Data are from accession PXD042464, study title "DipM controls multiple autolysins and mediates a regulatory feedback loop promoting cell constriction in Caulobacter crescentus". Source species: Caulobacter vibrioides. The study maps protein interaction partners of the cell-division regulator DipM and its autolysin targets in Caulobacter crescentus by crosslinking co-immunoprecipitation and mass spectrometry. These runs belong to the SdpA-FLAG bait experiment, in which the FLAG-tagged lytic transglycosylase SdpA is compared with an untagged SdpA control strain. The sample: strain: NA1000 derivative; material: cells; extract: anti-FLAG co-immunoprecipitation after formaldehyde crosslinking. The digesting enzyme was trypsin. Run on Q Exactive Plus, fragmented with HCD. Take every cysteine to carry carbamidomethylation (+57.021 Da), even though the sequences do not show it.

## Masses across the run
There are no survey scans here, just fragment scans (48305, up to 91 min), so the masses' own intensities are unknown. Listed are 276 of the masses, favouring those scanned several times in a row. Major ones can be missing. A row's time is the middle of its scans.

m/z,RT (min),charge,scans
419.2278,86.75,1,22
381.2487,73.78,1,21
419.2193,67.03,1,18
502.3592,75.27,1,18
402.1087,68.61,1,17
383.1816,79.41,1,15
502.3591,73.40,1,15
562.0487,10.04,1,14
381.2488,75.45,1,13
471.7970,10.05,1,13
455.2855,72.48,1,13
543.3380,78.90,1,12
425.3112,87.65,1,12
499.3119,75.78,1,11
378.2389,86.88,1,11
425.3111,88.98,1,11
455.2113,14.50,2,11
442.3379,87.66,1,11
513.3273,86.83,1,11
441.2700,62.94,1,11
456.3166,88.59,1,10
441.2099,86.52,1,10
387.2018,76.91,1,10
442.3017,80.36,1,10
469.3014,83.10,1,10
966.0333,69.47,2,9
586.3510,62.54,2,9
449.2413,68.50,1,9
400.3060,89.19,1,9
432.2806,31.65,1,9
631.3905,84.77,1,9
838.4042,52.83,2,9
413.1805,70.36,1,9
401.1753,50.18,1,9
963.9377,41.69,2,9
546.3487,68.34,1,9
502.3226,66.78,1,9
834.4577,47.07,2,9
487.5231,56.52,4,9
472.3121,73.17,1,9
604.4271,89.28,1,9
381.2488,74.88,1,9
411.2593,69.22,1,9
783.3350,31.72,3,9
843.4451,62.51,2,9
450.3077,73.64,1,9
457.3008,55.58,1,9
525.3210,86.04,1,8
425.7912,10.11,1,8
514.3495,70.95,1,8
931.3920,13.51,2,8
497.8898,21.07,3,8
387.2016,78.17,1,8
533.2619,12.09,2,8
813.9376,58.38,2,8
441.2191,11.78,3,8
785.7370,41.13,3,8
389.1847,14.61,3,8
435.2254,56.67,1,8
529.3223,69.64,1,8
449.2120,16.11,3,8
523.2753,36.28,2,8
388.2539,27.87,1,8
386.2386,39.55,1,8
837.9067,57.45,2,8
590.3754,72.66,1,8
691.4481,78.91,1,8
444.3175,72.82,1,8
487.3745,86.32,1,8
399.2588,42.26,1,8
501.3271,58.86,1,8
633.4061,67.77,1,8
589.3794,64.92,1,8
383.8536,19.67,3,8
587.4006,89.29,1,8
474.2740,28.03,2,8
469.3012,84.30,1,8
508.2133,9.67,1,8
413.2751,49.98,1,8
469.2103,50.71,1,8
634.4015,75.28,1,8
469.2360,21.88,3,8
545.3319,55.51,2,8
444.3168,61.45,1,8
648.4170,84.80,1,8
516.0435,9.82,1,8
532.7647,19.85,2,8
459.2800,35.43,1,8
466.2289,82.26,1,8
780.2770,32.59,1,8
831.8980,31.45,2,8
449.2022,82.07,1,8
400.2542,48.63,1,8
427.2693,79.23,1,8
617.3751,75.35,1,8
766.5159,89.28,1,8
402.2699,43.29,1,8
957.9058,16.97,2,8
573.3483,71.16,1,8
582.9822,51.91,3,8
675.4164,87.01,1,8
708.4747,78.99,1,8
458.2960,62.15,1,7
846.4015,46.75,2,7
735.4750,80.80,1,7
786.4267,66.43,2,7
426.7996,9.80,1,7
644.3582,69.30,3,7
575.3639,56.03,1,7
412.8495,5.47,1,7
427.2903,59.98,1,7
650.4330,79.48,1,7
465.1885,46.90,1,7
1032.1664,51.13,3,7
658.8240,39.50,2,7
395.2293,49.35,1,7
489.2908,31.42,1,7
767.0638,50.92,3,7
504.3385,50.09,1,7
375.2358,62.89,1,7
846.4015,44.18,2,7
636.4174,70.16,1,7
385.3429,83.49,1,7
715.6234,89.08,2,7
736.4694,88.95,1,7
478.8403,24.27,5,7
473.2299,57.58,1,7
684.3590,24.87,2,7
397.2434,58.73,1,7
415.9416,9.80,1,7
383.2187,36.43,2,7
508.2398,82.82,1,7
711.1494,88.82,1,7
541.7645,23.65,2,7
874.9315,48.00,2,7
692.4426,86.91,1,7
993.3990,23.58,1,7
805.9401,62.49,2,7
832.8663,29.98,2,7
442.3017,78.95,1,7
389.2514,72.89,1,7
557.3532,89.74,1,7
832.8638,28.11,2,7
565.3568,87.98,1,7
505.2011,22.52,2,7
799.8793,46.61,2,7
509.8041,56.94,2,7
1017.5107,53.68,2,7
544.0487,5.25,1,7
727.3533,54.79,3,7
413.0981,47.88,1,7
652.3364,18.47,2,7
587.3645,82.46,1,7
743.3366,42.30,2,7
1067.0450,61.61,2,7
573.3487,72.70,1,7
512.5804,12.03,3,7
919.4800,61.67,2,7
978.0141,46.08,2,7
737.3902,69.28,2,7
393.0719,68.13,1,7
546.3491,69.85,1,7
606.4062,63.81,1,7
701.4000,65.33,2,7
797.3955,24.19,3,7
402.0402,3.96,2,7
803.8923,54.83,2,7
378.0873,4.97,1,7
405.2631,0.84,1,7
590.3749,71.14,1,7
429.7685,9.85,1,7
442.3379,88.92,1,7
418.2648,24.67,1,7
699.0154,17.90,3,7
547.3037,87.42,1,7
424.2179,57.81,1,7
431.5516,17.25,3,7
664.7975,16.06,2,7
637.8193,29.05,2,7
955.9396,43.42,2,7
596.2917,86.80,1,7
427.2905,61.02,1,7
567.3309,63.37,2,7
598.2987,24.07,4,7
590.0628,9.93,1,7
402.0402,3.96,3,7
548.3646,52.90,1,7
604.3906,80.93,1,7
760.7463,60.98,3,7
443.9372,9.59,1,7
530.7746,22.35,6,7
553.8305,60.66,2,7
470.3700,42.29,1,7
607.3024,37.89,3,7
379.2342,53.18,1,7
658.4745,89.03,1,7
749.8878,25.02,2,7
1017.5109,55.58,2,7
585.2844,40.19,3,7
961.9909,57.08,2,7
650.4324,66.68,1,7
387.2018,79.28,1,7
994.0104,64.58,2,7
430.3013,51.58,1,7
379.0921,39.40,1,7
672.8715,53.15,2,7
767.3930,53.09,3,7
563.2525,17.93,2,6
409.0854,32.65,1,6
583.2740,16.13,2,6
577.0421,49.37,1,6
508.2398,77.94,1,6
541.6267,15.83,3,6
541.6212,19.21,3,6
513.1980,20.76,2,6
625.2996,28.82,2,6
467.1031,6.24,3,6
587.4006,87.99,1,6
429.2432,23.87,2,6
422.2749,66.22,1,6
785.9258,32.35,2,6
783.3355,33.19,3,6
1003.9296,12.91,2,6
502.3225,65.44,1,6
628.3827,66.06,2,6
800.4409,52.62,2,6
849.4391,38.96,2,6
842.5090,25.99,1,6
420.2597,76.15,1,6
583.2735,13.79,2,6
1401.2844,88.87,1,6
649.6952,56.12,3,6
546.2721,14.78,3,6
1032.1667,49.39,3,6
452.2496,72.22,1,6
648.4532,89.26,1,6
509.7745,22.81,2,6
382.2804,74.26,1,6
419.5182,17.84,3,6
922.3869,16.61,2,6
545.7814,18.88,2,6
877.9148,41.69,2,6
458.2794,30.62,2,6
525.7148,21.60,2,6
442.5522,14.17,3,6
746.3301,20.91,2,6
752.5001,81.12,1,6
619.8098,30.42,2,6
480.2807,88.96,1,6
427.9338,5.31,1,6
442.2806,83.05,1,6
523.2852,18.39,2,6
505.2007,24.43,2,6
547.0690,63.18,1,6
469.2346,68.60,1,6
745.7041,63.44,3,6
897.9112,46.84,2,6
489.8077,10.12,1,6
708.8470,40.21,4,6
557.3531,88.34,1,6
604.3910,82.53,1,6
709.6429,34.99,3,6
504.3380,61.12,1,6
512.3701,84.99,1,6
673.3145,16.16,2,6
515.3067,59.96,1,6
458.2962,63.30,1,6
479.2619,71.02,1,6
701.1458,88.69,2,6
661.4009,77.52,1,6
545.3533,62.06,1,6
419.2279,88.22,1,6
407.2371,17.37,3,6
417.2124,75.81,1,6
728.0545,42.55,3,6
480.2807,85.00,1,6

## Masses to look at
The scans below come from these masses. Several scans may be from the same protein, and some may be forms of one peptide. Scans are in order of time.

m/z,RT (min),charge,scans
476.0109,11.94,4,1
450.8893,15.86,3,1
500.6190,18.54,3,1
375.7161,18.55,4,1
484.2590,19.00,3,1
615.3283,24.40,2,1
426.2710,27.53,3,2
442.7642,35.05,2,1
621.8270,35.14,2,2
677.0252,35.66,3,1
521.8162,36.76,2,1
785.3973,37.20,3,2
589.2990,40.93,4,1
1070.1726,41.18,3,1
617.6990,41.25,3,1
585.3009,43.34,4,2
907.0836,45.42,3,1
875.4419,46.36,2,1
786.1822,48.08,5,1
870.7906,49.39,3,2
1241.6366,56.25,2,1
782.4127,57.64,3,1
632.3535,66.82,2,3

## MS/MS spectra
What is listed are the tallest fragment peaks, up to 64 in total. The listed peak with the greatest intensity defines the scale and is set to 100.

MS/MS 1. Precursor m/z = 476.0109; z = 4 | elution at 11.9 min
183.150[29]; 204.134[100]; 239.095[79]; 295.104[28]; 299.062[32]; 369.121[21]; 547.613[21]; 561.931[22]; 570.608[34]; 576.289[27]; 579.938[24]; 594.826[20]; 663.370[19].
Match: KVLEDKIGPAHHVSADGK (60%)
Source protein: NADH-quinone oxidoreductase chain E (nuoE, A0A0H3C808), if the peptide is right
Fragment matches: 204.134 = y2, 576.289 = y6, 663.370 = b12^2

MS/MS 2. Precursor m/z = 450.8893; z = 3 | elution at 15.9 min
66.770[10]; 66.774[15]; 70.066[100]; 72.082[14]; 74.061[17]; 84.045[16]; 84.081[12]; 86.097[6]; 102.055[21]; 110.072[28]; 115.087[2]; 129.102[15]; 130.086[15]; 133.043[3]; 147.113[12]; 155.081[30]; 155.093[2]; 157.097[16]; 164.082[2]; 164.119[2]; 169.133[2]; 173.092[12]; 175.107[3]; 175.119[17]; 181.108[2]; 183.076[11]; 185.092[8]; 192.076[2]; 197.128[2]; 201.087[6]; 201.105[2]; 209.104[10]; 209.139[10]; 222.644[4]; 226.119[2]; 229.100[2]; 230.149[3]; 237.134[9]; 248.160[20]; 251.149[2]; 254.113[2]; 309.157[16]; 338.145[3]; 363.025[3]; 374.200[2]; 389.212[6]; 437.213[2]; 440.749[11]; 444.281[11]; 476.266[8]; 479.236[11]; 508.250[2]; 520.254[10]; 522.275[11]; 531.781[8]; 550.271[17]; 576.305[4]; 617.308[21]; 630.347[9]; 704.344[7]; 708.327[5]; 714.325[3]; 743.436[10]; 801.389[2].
Match: HVGAGGAPSPMVDR (99%)
Source protein: Pectin lyase-related protein (CCNA_03521, A0A0H3CDA9)
Fragment matches: 70.066 = immonium P, 110.072 = immonium H, 617.308 = y5, 175.119 = y1, 550.271 = b7, 309.157 = y5^2, 157.097 = internal VG, 129.102 = internal VG-28, 72.082 = immonium V, 522.275 = a7, 479.236 = b6, 209.139 = a2, 520.254 = y4, 237.134 = b2, 185.092 = internal PS, 704.344 = y6, 389.212 = y3, 229.100 = internal PM, 801.389 = y7, 226.119 = internal GAP, 201.105 = internal PM-28

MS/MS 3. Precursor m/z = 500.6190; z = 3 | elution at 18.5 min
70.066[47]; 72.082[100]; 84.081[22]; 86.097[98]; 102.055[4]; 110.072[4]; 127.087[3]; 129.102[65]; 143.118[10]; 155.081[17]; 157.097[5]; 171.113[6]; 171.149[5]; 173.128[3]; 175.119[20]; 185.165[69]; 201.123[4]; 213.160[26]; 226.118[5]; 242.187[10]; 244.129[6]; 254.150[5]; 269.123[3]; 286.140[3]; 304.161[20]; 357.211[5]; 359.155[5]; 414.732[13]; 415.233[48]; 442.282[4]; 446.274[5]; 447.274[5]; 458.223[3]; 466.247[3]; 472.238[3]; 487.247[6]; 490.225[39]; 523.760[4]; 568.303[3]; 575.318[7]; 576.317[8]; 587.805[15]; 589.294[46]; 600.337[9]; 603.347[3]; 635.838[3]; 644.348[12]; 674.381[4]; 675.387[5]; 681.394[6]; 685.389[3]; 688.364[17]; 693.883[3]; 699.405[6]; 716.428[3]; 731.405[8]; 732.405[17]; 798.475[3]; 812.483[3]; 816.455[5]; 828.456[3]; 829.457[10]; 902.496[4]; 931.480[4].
Match: LVLKDDKVVGEER (99%)
Source protein: Glucose / sorbosone dehydrogenase (CCNA_01575, A0A0H3C7S1)
Fragment matches: 72.082 = immonium V, 86.097 = immonium L/I, 185.165 = a2, 129.102 = internal VG-28, 589.294 = y5, 490.225 = y4, 213.160 = b2, 84.081 = immonium K-17, 304.161 = y2, 175.119 = y1, 688.364 = y6, 587.805 = y10^2, 644.348 = y11^2, 242.187 = internal LK, 487.247 = internal KDDK, 244.129 = internal KD, 447.274 = b8-18^2, 157.097 = internal VG, 359.155 = internal KDD, 816.455 = y7, 357.211 = internal LKD, 523.760 = y9^2, 102.055 = immonium E, 931.480 = y8, 472.238 = internal LKDD, 812.483 = b7, 693.883 = y12^2, 458.223 = internal DDKV, 286.140 = internal VGE, 635.838 = y11-17^2, 466.247 = y8^2
Probable second peptide in the scan: VAPGVETAVR [z=2] - 171.113 = b2, 446.274 = y4, 575.318 = y5, 674.381 = y6, 731.405 = y7, 828.456 = y8

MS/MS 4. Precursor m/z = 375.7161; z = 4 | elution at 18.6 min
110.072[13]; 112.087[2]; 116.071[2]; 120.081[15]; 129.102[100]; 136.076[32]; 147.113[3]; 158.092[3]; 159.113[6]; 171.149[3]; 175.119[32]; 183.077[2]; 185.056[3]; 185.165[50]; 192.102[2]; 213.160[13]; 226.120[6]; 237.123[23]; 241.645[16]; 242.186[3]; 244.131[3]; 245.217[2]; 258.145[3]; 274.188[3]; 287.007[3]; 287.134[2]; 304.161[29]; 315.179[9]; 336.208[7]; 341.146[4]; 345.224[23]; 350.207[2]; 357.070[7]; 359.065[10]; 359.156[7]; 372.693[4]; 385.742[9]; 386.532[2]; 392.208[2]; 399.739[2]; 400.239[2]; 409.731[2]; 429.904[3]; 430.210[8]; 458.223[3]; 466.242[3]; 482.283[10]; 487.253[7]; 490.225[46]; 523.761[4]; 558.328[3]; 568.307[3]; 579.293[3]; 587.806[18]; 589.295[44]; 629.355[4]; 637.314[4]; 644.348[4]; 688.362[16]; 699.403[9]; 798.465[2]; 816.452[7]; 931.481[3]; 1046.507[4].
Same neutral mass as scan 3, in a different charge state and at about the same time. The peaks in common include that scan's y5, y6, y7, y8, y8^2, y9^2, y10^2 and y11^2.
Match: LVLKDDKVVGEER (99%)
Source protein: Glucose / sorbosone dehydrogenase (CCNA_01575, A0A0H3C7S1)
Fragment matches: 185.165 = a2, 490.225 = y4, 589.295 = y5, 175.119 = y1, 304.161 = y2, 587.806 = y10^2, 688.362 = y6, 213.160 = b2, 359.156 = internal KDD, 487.253 = internal KDDK, 816.452 = y7, 523.761 = y9^2, 644.348 = y11^2, 1046.507 = y9, 429.904 = y11^3, 579.293 = y10-17^2, 244.131 = internal KD, 158.092 = y1-17, 242.186 = internal LK, 931.481 = y8, 458.223 = internal DDKV, 466.242 = y8^2, 392.208 = y10^3, 112.087 = immonium R-17, 287.134 = y2-17

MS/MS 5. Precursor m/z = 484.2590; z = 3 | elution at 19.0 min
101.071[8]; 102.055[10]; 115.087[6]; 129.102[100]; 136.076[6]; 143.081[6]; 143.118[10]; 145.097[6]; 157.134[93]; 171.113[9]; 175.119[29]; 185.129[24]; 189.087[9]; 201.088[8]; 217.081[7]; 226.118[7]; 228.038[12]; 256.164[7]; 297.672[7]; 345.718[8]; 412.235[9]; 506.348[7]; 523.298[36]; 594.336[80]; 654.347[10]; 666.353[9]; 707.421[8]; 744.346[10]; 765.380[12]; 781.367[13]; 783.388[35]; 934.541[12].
Match: TDDGKNLLAGYKR (99%)
Source protein: Glycine--tRNA ligase beta subunit (glyS, A0A0H3C804)
Fragment matches: 594.336 = y5, 523.298 = y4, 175.119 = y1, 934.541 = y8, 744.346 = b7, 189.087 = a2, 666.353 = y12-18^2, 412.235 = y11^3, 707.421 = y6, 297.672 = y5^2, 217.081 = b2, 136.076 = immonium Y

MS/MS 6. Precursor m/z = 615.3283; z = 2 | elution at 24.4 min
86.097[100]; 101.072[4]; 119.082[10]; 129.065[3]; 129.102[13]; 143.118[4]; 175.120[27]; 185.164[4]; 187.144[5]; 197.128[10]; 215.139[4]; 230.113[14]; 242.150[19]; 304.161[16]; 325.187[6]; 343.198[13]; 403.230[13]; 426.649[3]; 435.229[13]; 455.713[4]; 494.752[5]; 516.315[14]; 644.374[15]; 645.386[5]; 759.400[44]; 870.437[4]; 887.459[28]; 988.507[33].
Match: AGLTQDQLVER (99%)
Source protein: Glycine--tRNA ligase beta subunit (glyS, A0A0H3C804)
Fragment matches: 86.097 = immonium L/I, 759.400 = y6, 988.507 = y8, 887.459 = y7, 175.120 = y1, 242.150 = b3, 304.161 = y2, 644.374 = y5, 230.113 = internal TQ, 516.315 = y4, 343.198 = b4, 403.230 = y3, 435.229 = y7-18^2, 197.128 = internal LT-18, 325.187 = b4-18, 494.752 = y8^2, 187.144 = internal LT-28, 101.072 = a2, 870.437 = y7-17, 215.139 = internal LT, 129.065 = b2

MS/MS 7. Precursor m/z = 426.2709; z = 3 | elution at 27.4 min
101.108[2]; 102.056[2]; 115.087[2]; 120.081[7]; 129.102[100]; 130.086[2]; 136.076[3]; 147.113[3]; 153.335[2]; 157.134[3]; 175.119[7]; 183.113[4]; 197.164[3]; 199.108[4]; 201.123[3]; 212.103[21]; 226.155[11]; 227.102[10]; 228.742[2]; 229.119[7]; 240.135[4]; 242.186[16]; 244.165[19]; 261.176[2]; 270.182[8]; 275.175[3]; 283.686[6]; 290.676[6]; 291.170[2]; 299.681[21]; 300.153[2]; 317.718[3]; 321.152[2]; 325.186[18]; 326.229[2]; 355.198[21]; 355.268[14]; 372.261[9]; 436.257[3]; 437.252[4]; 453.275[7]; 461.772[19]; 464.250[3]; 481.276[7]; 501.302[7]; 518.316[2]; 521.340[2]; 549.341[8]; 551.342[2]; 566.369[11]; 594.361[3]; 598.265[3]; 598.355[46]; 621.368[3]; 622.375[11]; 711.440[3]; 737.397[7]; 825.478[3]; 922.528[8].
Match: IKIPNLPEKPK (99%)
Source protein: NADH-quinone oxidoreductase chain E (nuoE, A0A0H3C808)
Fragment matches: 129.102 = y1-18, 598.355 = y5, 299.681 = y5^2, 212.103 = internal PN, 355.198 = internal PEK, 461.772 = y8^2, 244.165 = y2, 325.186 = internal IPN, 242.186 = b2, 355.268 = b3, 566.369 = b5, 226.155 = y2-18, 227.102 = internal PE, 372.261 = y3, 549.341 = b5-17, 922.528 = y8, 453.275 = b8^2, 501.302 = y4, 283.686 = b5^2, 290.676 = y5-18^2, 199.108 = internal PE-28, 275.175 = b5-17^2, 711.440 = y6, 147.113 = y1, 825.478 = y7, 518.316 = y9^2, 130.086 = y1-17, 291.170 = y5-17^2, 101.108 = immonium K, 102.056 = immonium E

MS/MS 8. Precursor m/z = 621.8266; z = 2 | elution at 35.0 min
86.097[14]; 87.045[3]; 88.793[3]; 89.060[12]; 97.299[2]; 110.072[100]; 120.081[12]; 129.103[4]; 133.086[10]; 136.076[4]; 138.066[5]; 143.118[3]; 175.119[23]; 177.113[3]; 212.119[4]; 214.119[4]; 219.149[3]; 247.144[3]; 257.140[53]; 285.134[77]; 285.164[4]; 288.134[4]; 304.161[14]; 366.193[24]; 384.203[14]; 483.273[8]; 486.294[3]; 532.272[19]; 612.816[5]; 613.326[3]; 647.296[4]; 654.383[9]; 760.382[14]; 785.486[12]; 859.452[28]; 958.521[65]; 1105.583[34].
Match: HFVVLDVEER (99%)
Source protein: Glycine--tRNA ligase beta subunit (glyS, A0A0H3C804)
Fragment matches: 110.072 = immonium H, 285.134 = b2, 958.521 = y8, 257.140 = a2, 1105.583 = y9, 859.452 = y7, 366.193 = b3-18, 175.119 = y1, 532.272 = y4, 86.097 = immonium L/I, 384.203 = b3, 760.382 = y6, 304.161 = y2, 120.081 = immonium F, 483.273 = b4, 612.816 = p-18^2, 647.296 = y5, 247.144 = internal FV, 219.149 = internal FV-28

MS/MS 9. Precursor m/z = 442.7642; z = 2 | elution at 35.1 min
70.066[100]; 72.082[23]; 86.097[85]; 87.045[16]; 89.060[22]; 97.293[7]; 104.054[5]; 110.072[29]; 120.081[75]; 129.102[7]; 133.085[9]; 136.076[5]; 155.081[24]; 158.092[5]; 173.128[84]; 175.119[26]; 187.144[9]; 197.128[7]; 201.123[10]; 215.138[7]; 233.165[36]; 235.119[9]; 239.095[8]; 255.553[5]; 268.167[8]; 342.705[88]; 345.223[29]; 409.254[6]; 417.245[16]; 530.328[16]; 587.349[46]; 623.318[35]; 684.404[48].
Match: SIPGILER (99%)
Source protein: Ribosomal RNA small subunit methyltransferase I (rsmI, A0A0H3C5A7)
Fragment matches: 70.066 = immonium P, 342.705 = y6^2, 86.097 = immonium L/I, 173.128 = a2, 684.404 = y6, 587.349 = y5, 175.119 = y1, 155.081 = internal PG, 417.245 = y3, 530.328 = y4, 201.123 = b2, 268.167 = internal IPG, 158.092 = y1-17

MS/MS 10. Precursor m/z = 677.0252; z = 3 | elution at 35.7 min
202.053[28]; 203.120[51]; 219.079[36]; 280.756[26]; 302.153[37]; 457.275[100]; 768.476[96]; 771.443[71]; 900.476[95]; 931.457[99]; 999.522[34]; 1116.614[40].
Match: AM[Oxidation]IGKEVGEVVEVNTPGGVK (90%)
Source protein: Transcription elongation factor GreA (greA, B8H1V7)
Fragment matches: 457.275 = y5, 931.457 = b9, 900.476 = y9, 771.443 = y8, 219.079 = b2

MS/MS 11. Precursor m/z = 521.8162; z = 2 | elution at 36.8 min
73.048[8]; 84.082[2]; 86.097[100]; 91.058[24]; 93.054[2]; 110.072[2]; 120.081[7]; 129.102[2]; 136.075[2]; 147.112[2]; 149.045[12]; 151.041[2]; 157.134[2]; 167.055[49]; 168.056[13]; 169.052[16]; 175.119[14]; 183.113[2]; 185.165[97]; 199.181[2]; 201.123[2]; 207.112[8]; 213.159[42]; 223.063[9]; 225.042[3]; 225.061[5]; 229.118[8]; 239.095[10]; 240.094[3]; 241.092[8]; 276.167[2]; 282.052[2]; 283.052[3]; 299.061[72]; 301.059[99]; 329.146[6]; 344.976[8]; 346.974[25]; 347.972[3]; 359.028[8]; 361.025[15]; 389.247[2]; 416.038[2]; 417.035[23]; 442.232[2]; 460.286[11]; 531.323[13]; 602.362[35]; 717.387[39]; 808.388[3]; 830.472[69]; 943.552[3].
Match: VIIDAAAITR (99%)
Source protein: 3-oxoacyl-[acyl-carrier-protein] synthase 1 (CCNA_03835, A0A0H3CCM3)
Fragment matches: 86.097 = immonium L/I, 185.165 = a2, 830.472 = y8, 213.159 = b2, 717.387 = y7, 602.362 = y6, 175.119 = y1, 531.323 = y5, 460.286 = y4, 229.118 = internal ID, 329.146 = internal DAAA, 943.552 = y9, 201.123 = internal ID-28, 276.167 = y2, 389.247 = y3

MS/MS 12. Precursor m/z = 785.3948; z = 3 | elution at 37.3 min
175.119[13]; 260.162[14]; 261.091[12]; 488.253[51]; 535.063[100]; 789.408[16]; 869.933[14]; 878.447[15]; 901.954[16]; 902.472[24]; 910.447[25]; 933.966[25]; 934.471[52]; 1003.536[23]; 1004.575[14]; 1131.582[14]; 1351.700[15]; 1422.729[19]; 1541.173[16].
Match: MEKVPM[Oxidation]TVAGYQTLDEELKR (90%)
Source protein: Transcription elongation factor GreA (greA, B8H1V7)
Fragment matches: 934.471 = y16^2 isotope, 488.253 = b4, 933.966 = y16^2, 1003.536 = y8, 1422.729 = y12, 789.408 = y6, 1351.700 = y11, 175.119 = y1, 261.091 = b2

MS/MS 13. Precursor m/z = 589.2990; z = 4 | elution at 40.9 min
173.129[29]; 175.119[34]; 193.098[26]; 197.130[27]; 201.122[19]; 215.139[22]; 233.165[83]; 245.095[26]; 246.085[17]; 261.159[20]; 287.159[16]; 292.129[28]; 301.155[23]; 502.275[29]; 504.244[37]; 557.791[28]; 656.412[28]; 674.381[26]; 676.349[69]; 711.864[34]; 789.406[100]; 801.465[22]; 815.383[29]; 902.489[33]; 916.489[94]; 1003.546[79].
The same neutral mass as scan 12, at another charge, but 4 min later. A modification may sit on another residue here, which would move the fragments between the two sites. Recurring here: scan 12's y1, y6 and y8.
Match: M[Oxidation]EKVPMTVAGYQTLDEELKR (85%); or MEKVPM[Oxidation]TVAGYQTLDEELKR (5%)
These differ only in where the modification sits.
Source protein: Transcription elongation factor GreA (greA, B8H1V7)
Fragment matches, taking the likeliest candidate: 789.406 = y6, 1003.546 = y8, 676.349 = y11^2, 504.244 = b4, 175.119 = y1, 711.864 = y12^2, 902.489 = y7, 173.129 = internal TV-28, 815.383 = b7-18, 502.275 = y8^2, 557.791 = y9-17^2, 292.129 = internal YQ, 197.130 = internal VP, 674.381 = y5, 301.155 = b5^2, 215.139 = internal TL, 201.122 = internal TV

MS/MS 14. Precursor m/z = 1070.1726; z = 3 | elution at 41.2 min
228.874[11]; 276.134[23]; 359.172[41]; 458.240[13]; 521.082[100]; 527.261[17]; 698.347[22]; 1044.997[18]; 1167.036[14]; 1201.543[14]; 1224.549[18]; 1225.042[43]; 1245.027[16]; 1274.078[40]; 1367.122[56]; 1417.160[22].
Match: FGATVSVVDEDTEEEARYQIVGDHEADVK (90%)
Source protein: Transcription elongation factor GreA (greA, B8H1V7)
Fragment matches: 1367.122 = y24^2, 1225.042 = y21^2 isotope, 359.172 = b4-18, 1274.078 = y22^2, 276.134 = b3, 698.347 = y6, 1044.997 = y18^2, 1224.549 = y21^2, 1167.036 = y20^2, 458.240 = b5-18

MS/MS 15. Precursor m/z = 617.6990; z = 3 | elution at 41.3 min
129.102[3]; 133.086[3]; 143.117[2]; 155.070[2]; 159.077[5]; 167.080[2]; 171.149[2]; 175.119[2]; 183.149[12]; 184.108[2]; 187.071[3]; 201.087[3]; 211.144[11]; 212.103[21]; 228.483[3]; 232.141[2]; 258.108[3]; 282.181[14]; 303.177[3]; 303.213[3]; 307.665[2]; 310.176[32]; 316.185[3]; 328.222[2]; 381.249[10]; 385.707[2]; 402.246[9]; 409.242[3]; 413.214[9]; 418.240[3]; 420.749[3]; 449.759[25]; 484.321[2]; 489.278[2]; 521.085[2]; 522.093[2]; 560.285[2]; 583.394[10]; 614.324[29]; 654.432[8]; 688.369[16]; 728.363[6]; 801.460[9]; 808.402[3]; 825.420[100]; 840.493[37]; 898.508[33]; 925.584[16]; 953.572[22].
Match: RLTLVAEGLPLAQADRK (99%)
Source protein: Glycine--tRNA ligase beta subunit (glyS, A0A0H3C804)
Fragment matches: 840.493 = b8, 898.508 = y8, 449.759 = y8^2, 953.572 = b9, 688.369 = y6, 925.584 = a9, 282.181 = internal PLA, 583.394 = b5, 381.249 = internal GLPL, 801.460 = y7, 654.432 = b6, 303.213 = y2, 258.108 = internal AEG, 129.102 = y1-18, 420.749 = b8^2, 418.240 = y3, 328.222 = internal LTL, 484.321 = b4, 489.278 = y4

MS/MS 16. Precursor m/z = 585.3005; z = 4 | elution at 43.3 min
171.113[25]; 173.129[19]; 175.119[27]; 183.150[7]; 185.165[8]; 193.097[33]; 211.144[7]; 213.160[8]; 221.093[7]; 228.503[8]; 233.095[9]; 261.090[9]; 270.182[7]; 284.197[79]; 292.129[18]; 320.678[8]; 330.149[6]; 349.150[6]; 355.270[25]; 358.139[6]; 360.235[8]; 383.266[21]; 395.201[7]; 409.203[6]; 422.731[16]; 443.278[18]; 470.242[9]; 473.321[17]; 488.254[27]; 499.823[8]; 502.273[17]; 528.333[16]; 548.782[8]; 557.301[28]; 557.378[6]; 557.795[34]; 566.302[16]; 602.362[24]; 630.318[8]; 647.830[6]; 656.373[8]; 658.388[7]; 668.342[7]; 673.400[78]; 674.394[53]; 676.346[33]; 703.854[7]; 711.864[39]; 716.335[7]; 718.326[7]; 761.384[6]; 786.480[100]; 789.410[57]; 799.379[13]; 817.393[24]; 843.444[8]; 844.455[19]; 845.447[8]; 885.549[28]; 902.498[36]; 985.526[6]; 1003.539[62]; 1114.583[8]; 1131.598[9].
Against scan 12, the neutral mass is about 15.99 Da lighter. The peaks in common include scan 12's b2, b4, y1, y6 and y8.
Match: MEKVPMTVAGYQTLDEELKR (99%)
Source protein: Transcription elongation factor GreA (greA, B8H1V7)
Fragment matches: 1003.539 = y8, 789.410 = y6, 674.394 = y5, 711.864 = y12^2, 902.498 = y7, 557.795 = y9-17^2, 676.346 = y11^2, 193.097 = internal GY-28, 557.301 = y9-18^2, 175.119 = y1, 488.254 = b4, 171.113 = internal VA, 817.393 = b7, 292.129 = internal YQ, 502.273 = y8^2, 566.302 = y9^2, 799.379 = b7-18, 470.242 = b4-18, 1131.598 = y9, 261.090 = b2, 233.095 = a2, 656.373 = y5-18, 1114.583 = y9-17, 221.093 = internal GY, 716.335 = b6, 395.201 = y6^2, 647.830 = y10^2, 349.150 = internal GYQ, 761.384 = y13^2, 985.526 = y8-18, 330.149 = internal PMT, 409.203 = b7^2

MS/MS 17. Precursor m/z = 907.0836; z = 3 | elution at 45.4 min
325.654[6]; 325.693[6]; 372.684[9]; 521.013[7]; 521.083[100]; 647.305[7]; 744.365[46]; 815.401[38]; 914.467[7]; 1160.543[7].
Match: IYGEVVGYAANSDGYDMVAPSGEGAAR (60%)
Source protein: 3-oxoacyl-[acyl-carrier-protein] synthase 1 (CCNA_03835, A0A0H3CCM3), if the peptide is right
Fragment matches: 744.365 = y8, 815.401 = y9, 372.684 = y8^2, 914.467 = y10, 647.305 = y7, 1160.543 = y12

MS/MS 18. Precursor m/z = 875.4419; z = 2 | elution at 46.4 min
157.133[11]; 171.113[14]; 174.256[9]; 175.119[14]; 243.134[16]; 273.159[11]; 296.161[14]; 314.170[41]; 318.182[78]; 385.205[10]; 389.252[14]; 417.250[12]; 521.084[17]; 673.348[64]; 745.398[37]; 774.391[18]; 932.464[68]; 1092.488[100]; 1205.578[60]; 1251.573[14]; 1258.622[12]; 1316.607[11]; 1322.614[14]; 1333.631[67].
Match: VAFVQLCGTTPCQLR (99%)
Source protein: NADH-quinone oxidoreductase chain E (nuoE, A0A0H3C808)
Fragment matches: 1092.488 = y9, 318.182 = b3, 932.464 = y8, 1333.631 = y11, 673.348 = y5, 1205.578 = y10, 774.391 = y6, 175.119 = y1, 171.113 = b2, 389.252 = a4, 417.250 = b4, 1316.607 = b12-18
Probable second peptide in the scan: EIAIAETEM[Oxidation]PGLMATR [z=2] - 243.134 = b2, 314.170 = b3, 745.398 = y7, 1251.573 = y11, 1322.614 = y12

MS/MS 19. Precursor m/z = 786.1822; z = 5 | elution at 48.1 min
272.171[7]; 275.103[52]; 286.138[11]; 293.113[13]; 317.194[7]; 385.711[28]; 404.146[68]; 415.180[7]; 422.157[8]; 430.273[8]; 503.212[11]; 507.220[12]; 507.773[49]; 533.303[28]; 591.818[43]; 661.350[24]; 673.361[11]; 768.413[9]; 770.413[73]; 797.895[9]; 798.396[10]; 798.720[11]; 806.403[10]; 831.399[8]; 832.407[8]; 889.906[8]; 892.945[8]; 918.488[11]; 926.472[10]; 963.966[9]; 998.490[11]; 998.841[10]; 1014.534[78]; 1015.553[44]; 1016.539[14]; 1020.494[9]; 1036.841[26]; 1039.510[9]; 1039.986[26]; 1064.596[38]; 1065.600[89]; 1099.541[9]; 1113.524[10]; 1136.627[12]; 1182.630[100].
Match: EYEVADIDSETGDPIKRPATSADHFPAPFPNEIAAR (60%)
Source protein: Cytochrome c1 (CCNA_00507, A0A0H3C704), if the peptide is right
Fragment matches: 1182.630 = y11, 1014.534 = y9, 770.413 = y7, 404.146 = b3-18, 275.103 = b2-18, 507.773 = y9^2, 591.818 = y11^2, 385.711 = y7^2, 293.113 = b2, 673.361 = y6, 503.212 = b4-18, 286.138 = internal VAD, 422.157 = b3, 430.273 = y4, 415.180 = internal EVAD, 317.194 = y3

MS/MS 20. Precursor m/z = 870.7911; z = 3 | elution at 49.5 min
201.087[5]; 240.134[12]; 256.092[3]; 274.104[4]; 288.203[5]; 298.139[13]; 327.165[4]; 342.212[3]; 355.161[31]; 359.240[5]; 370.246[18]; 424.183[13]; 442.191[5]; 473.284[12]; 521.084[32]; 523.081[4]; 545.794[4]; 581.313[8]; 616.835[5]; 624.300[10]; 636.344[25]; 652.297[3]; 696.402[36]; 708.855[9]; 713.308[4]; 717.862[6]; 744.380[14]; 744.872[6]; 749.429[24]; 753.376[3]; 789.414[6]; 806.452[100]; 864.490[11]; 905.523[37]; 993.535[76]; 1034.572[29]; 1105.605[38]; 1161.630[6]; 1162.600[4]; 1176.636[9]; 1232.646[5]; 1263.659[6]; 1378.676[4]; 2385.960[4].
Match: KGALPTGAPAEPAADSAAEVGLYNALR (99%)
Source protein: Glycine--tRNA ligase beta subunit (glyS, A0A0H3C804)
Fragment matches: 806.452 = y7, 993.535 = b11, 1105.605 = y10, 905.523 = y8, 696.402 = b8, 355.161 = internal PAAD, 1034.572 = y9, 636.344 = y5, 749.429 = y6, 370.246 = b4, 744.380 = b17-18^2, 298.139 = internal PAE, 473.284 = y4, 240.134 = b3-17, 864.490 = b10, 708.855 = b16-18^2, 1176.636 = y11, 581.313 = b13^2, 1161.630 = b13, 717.862 = b16^2, 744.872 = b17-17^2, 789.414 = y7-17, 1263.659 = y12, 442.191 = internal PAADS, 1232.646 = b14, 201.087 = internal AE, 616.835 = b14^2, 359.240 = y3, 288.203 = y2, 327.165 = internal PTGA, 1378.676 = y13, 545.794 = b12^2, 274.104 = internal ADS, 753.376 = b17^2, 256.092 = internal ADS-18, 342.212 = y3-17

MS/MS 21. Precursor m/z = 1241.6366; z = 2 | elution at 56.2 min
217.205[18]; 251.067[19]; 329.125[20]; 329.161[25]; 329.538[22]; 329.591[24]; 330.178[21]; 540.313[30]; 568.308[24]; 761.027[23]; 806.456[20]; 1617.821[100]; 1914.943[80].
Match: GALPTGAPAEPAADSAAEVGLYNALR (60%)
Source protein: Glycine--tRNA ligase beta subunit (glyS, A0A0H3C804), if the peptide is right
Fragment matches: 1617.821 = y16, 1914.943 = y19, 540.313 = a7, 568.308 = b7, 806.456 = y7

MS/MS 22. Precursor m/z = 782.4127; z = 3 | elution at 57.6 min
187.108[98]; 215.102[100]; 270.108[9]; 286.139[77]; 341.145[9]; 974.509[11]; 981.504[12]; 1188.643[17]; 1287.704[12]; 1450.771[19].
Match: DVAVGPDGAIYVLTDEGDGKLIK (90%)
Source protein: Glucose / sorbosone dehydrogenase (CCNA_01575, A0A0H3C7S1)
Fragment matches: 215.102 = b2, 187.108 = a2, 286.139 = b3, 1450.771 = y13, 1188.643 = y11, 1287.704 = y12, 974.509 = y9, 341.145 = internal PDGA, 270.108 = internal GPD

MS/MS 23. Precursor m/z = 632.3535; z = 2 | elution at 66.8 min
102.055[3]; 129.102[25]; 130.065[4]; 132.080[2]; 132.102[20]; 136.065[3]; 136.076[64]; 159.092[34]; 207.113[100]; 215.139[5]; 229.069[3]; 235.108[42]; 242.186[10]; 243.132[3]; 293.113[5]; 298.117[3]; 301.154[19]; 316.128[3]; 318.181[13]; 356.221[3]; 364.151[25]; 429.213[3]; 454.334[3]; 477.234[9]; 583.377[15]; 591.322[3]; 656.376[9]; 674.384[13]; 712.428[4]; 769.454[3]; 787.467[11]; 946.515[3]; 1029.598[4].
Match: AYEILKVEWL (99%)
Source protein: Transcription elongation factor GreA (greA, B8H1V7)
Fragment matches: 207.113 = a2, 136.076 = immonium Y, 235.108 = b2, 159.092 = immonium W, 364.151 = b3, 132.102 = y1, 318.181 = y2, 674.384 = y5, 787.467 = y6, 242.186 = internal LK, 477.234 = b4, 656.376 = y5-18, 215.139 = internal EI-28, 293.113 = internal YE, 1029.598 = y8, 946.515 = b8, 298.117 = internal EW-18, 769.454 = y6-18, 429.213 = y3-18, 102.055 = immonium E, 243.132 = internal EI, 316.128 = internal EW

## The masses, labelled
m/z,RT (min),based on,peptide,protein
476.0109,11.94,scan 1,KVLEDKIGPAHHVSADGK (uncertain),"nuoE, if the peptide is right"
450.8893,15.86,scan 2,HVGAGGAPSPMVDR,Pectin lyase-related protein (A0A0H3CDA9)
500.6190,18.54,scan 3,LVLKDDKVVGEER,Glucose / sorbosone dehydrogenase (A0A0H3C7S1)
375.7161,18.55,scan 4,LVLKDDKVVGEER,Glucose / sorbosone dehydrogenase (A0A0H3C7S1)
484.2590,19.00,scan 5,TDDGKNLLAGYKR,glyS
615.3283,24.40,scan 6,AGLTQDQLVER,glyS
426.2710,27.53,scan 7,IKIPNLPEKPK,nuoE
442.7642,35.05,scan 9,SIPGILER,rsmI
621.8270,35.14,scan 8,HFVVLDVEER,glyS
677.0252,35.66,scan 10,AM[Oxidation]IGKEVGEVVEVNTPGGVK,greA
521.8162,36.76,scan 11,VIIDAAAITR,3-oxoacyl-[acyl-carrier-protein] synthase 1 (A0A0H3CCM3)
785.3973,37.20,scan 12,MEKVPM[Oxidation]TVAGYQTLDEELKR,greA
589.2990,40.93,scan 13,M[Oxidation]EKVPMTVAGYQTLDEELKR (site uncertain),greA
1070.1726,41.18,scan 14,FGATVSVVDEDTEEEARYQIVGDHEADVK,greA
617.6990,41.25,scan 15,RLTLVAEGLPLAQADRK,glyS
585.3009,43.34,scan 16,MEKVPMTVAGYQTLDEELKR,greA
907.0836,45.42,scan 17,IYGEVVGYAANSDGYDMVAPSGEGAAR (uncertain),"3-oxoacyl-[acyl-carrier-protein] synthase 1 (A0A0H3CCM3), if the peptide is right"
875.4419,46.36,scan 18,VAFVQLCGTTPCQLR,nuoE
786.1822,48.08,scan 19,EYEVADIDSETGDPIKRPATSADHFPAPFPNEIAAR (uncertain),"Cytochrome c1 (A0A0H3C704), if the peptide is right"
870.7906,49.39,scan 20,KGALPTGAPAEPAADSAAEVGLYNALR,glyS
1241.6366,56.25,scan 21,GALPTGAPAEPAADSAAEVGLYNALR (uncertain),"glyS, if the peptide is right"
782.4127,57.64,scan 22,DVAVGPDGAIYVLTDEGDGKLIK,Glucose / sorbosone dehydrogenase (A0A0H3C7S1)
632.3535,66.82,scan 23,AYEILKVEWL,greA

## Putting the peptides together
- Scans 3, 4 and 22: 2 peptides of Glucose / sorbosone dehydrogenase (CCNA_01575, A0A0H3C7S1). These scans cover residues 358-370 and 381-403 of its 408 residues.
- Scans 5, 6, 8, 15 and 20: 5 peptides of Glycine--tRNA ligase beta subunit (glyS, A0A0H3C804). These scans cover residues 51-67, 89-99, 200-209, 574-586 and 597-623 of its 692 residues. Scan 21 may belong here too.
- Scans 7 and 18: 2 peptides of NADH-quinone oxidoreductase chain E (nuoE, A0A0H3C808). These scans cover residues 91-105 and 209-219 of its 228 residues. Scan 1 may belong here too.
- Scans 10, 12, 13, 14, 16 and 23: 4 peptides of Transcription elongation factor GreA (greA, B8H1V7). These scans cover residues 1-20, 87-115 and 128-157 of its 157 residues.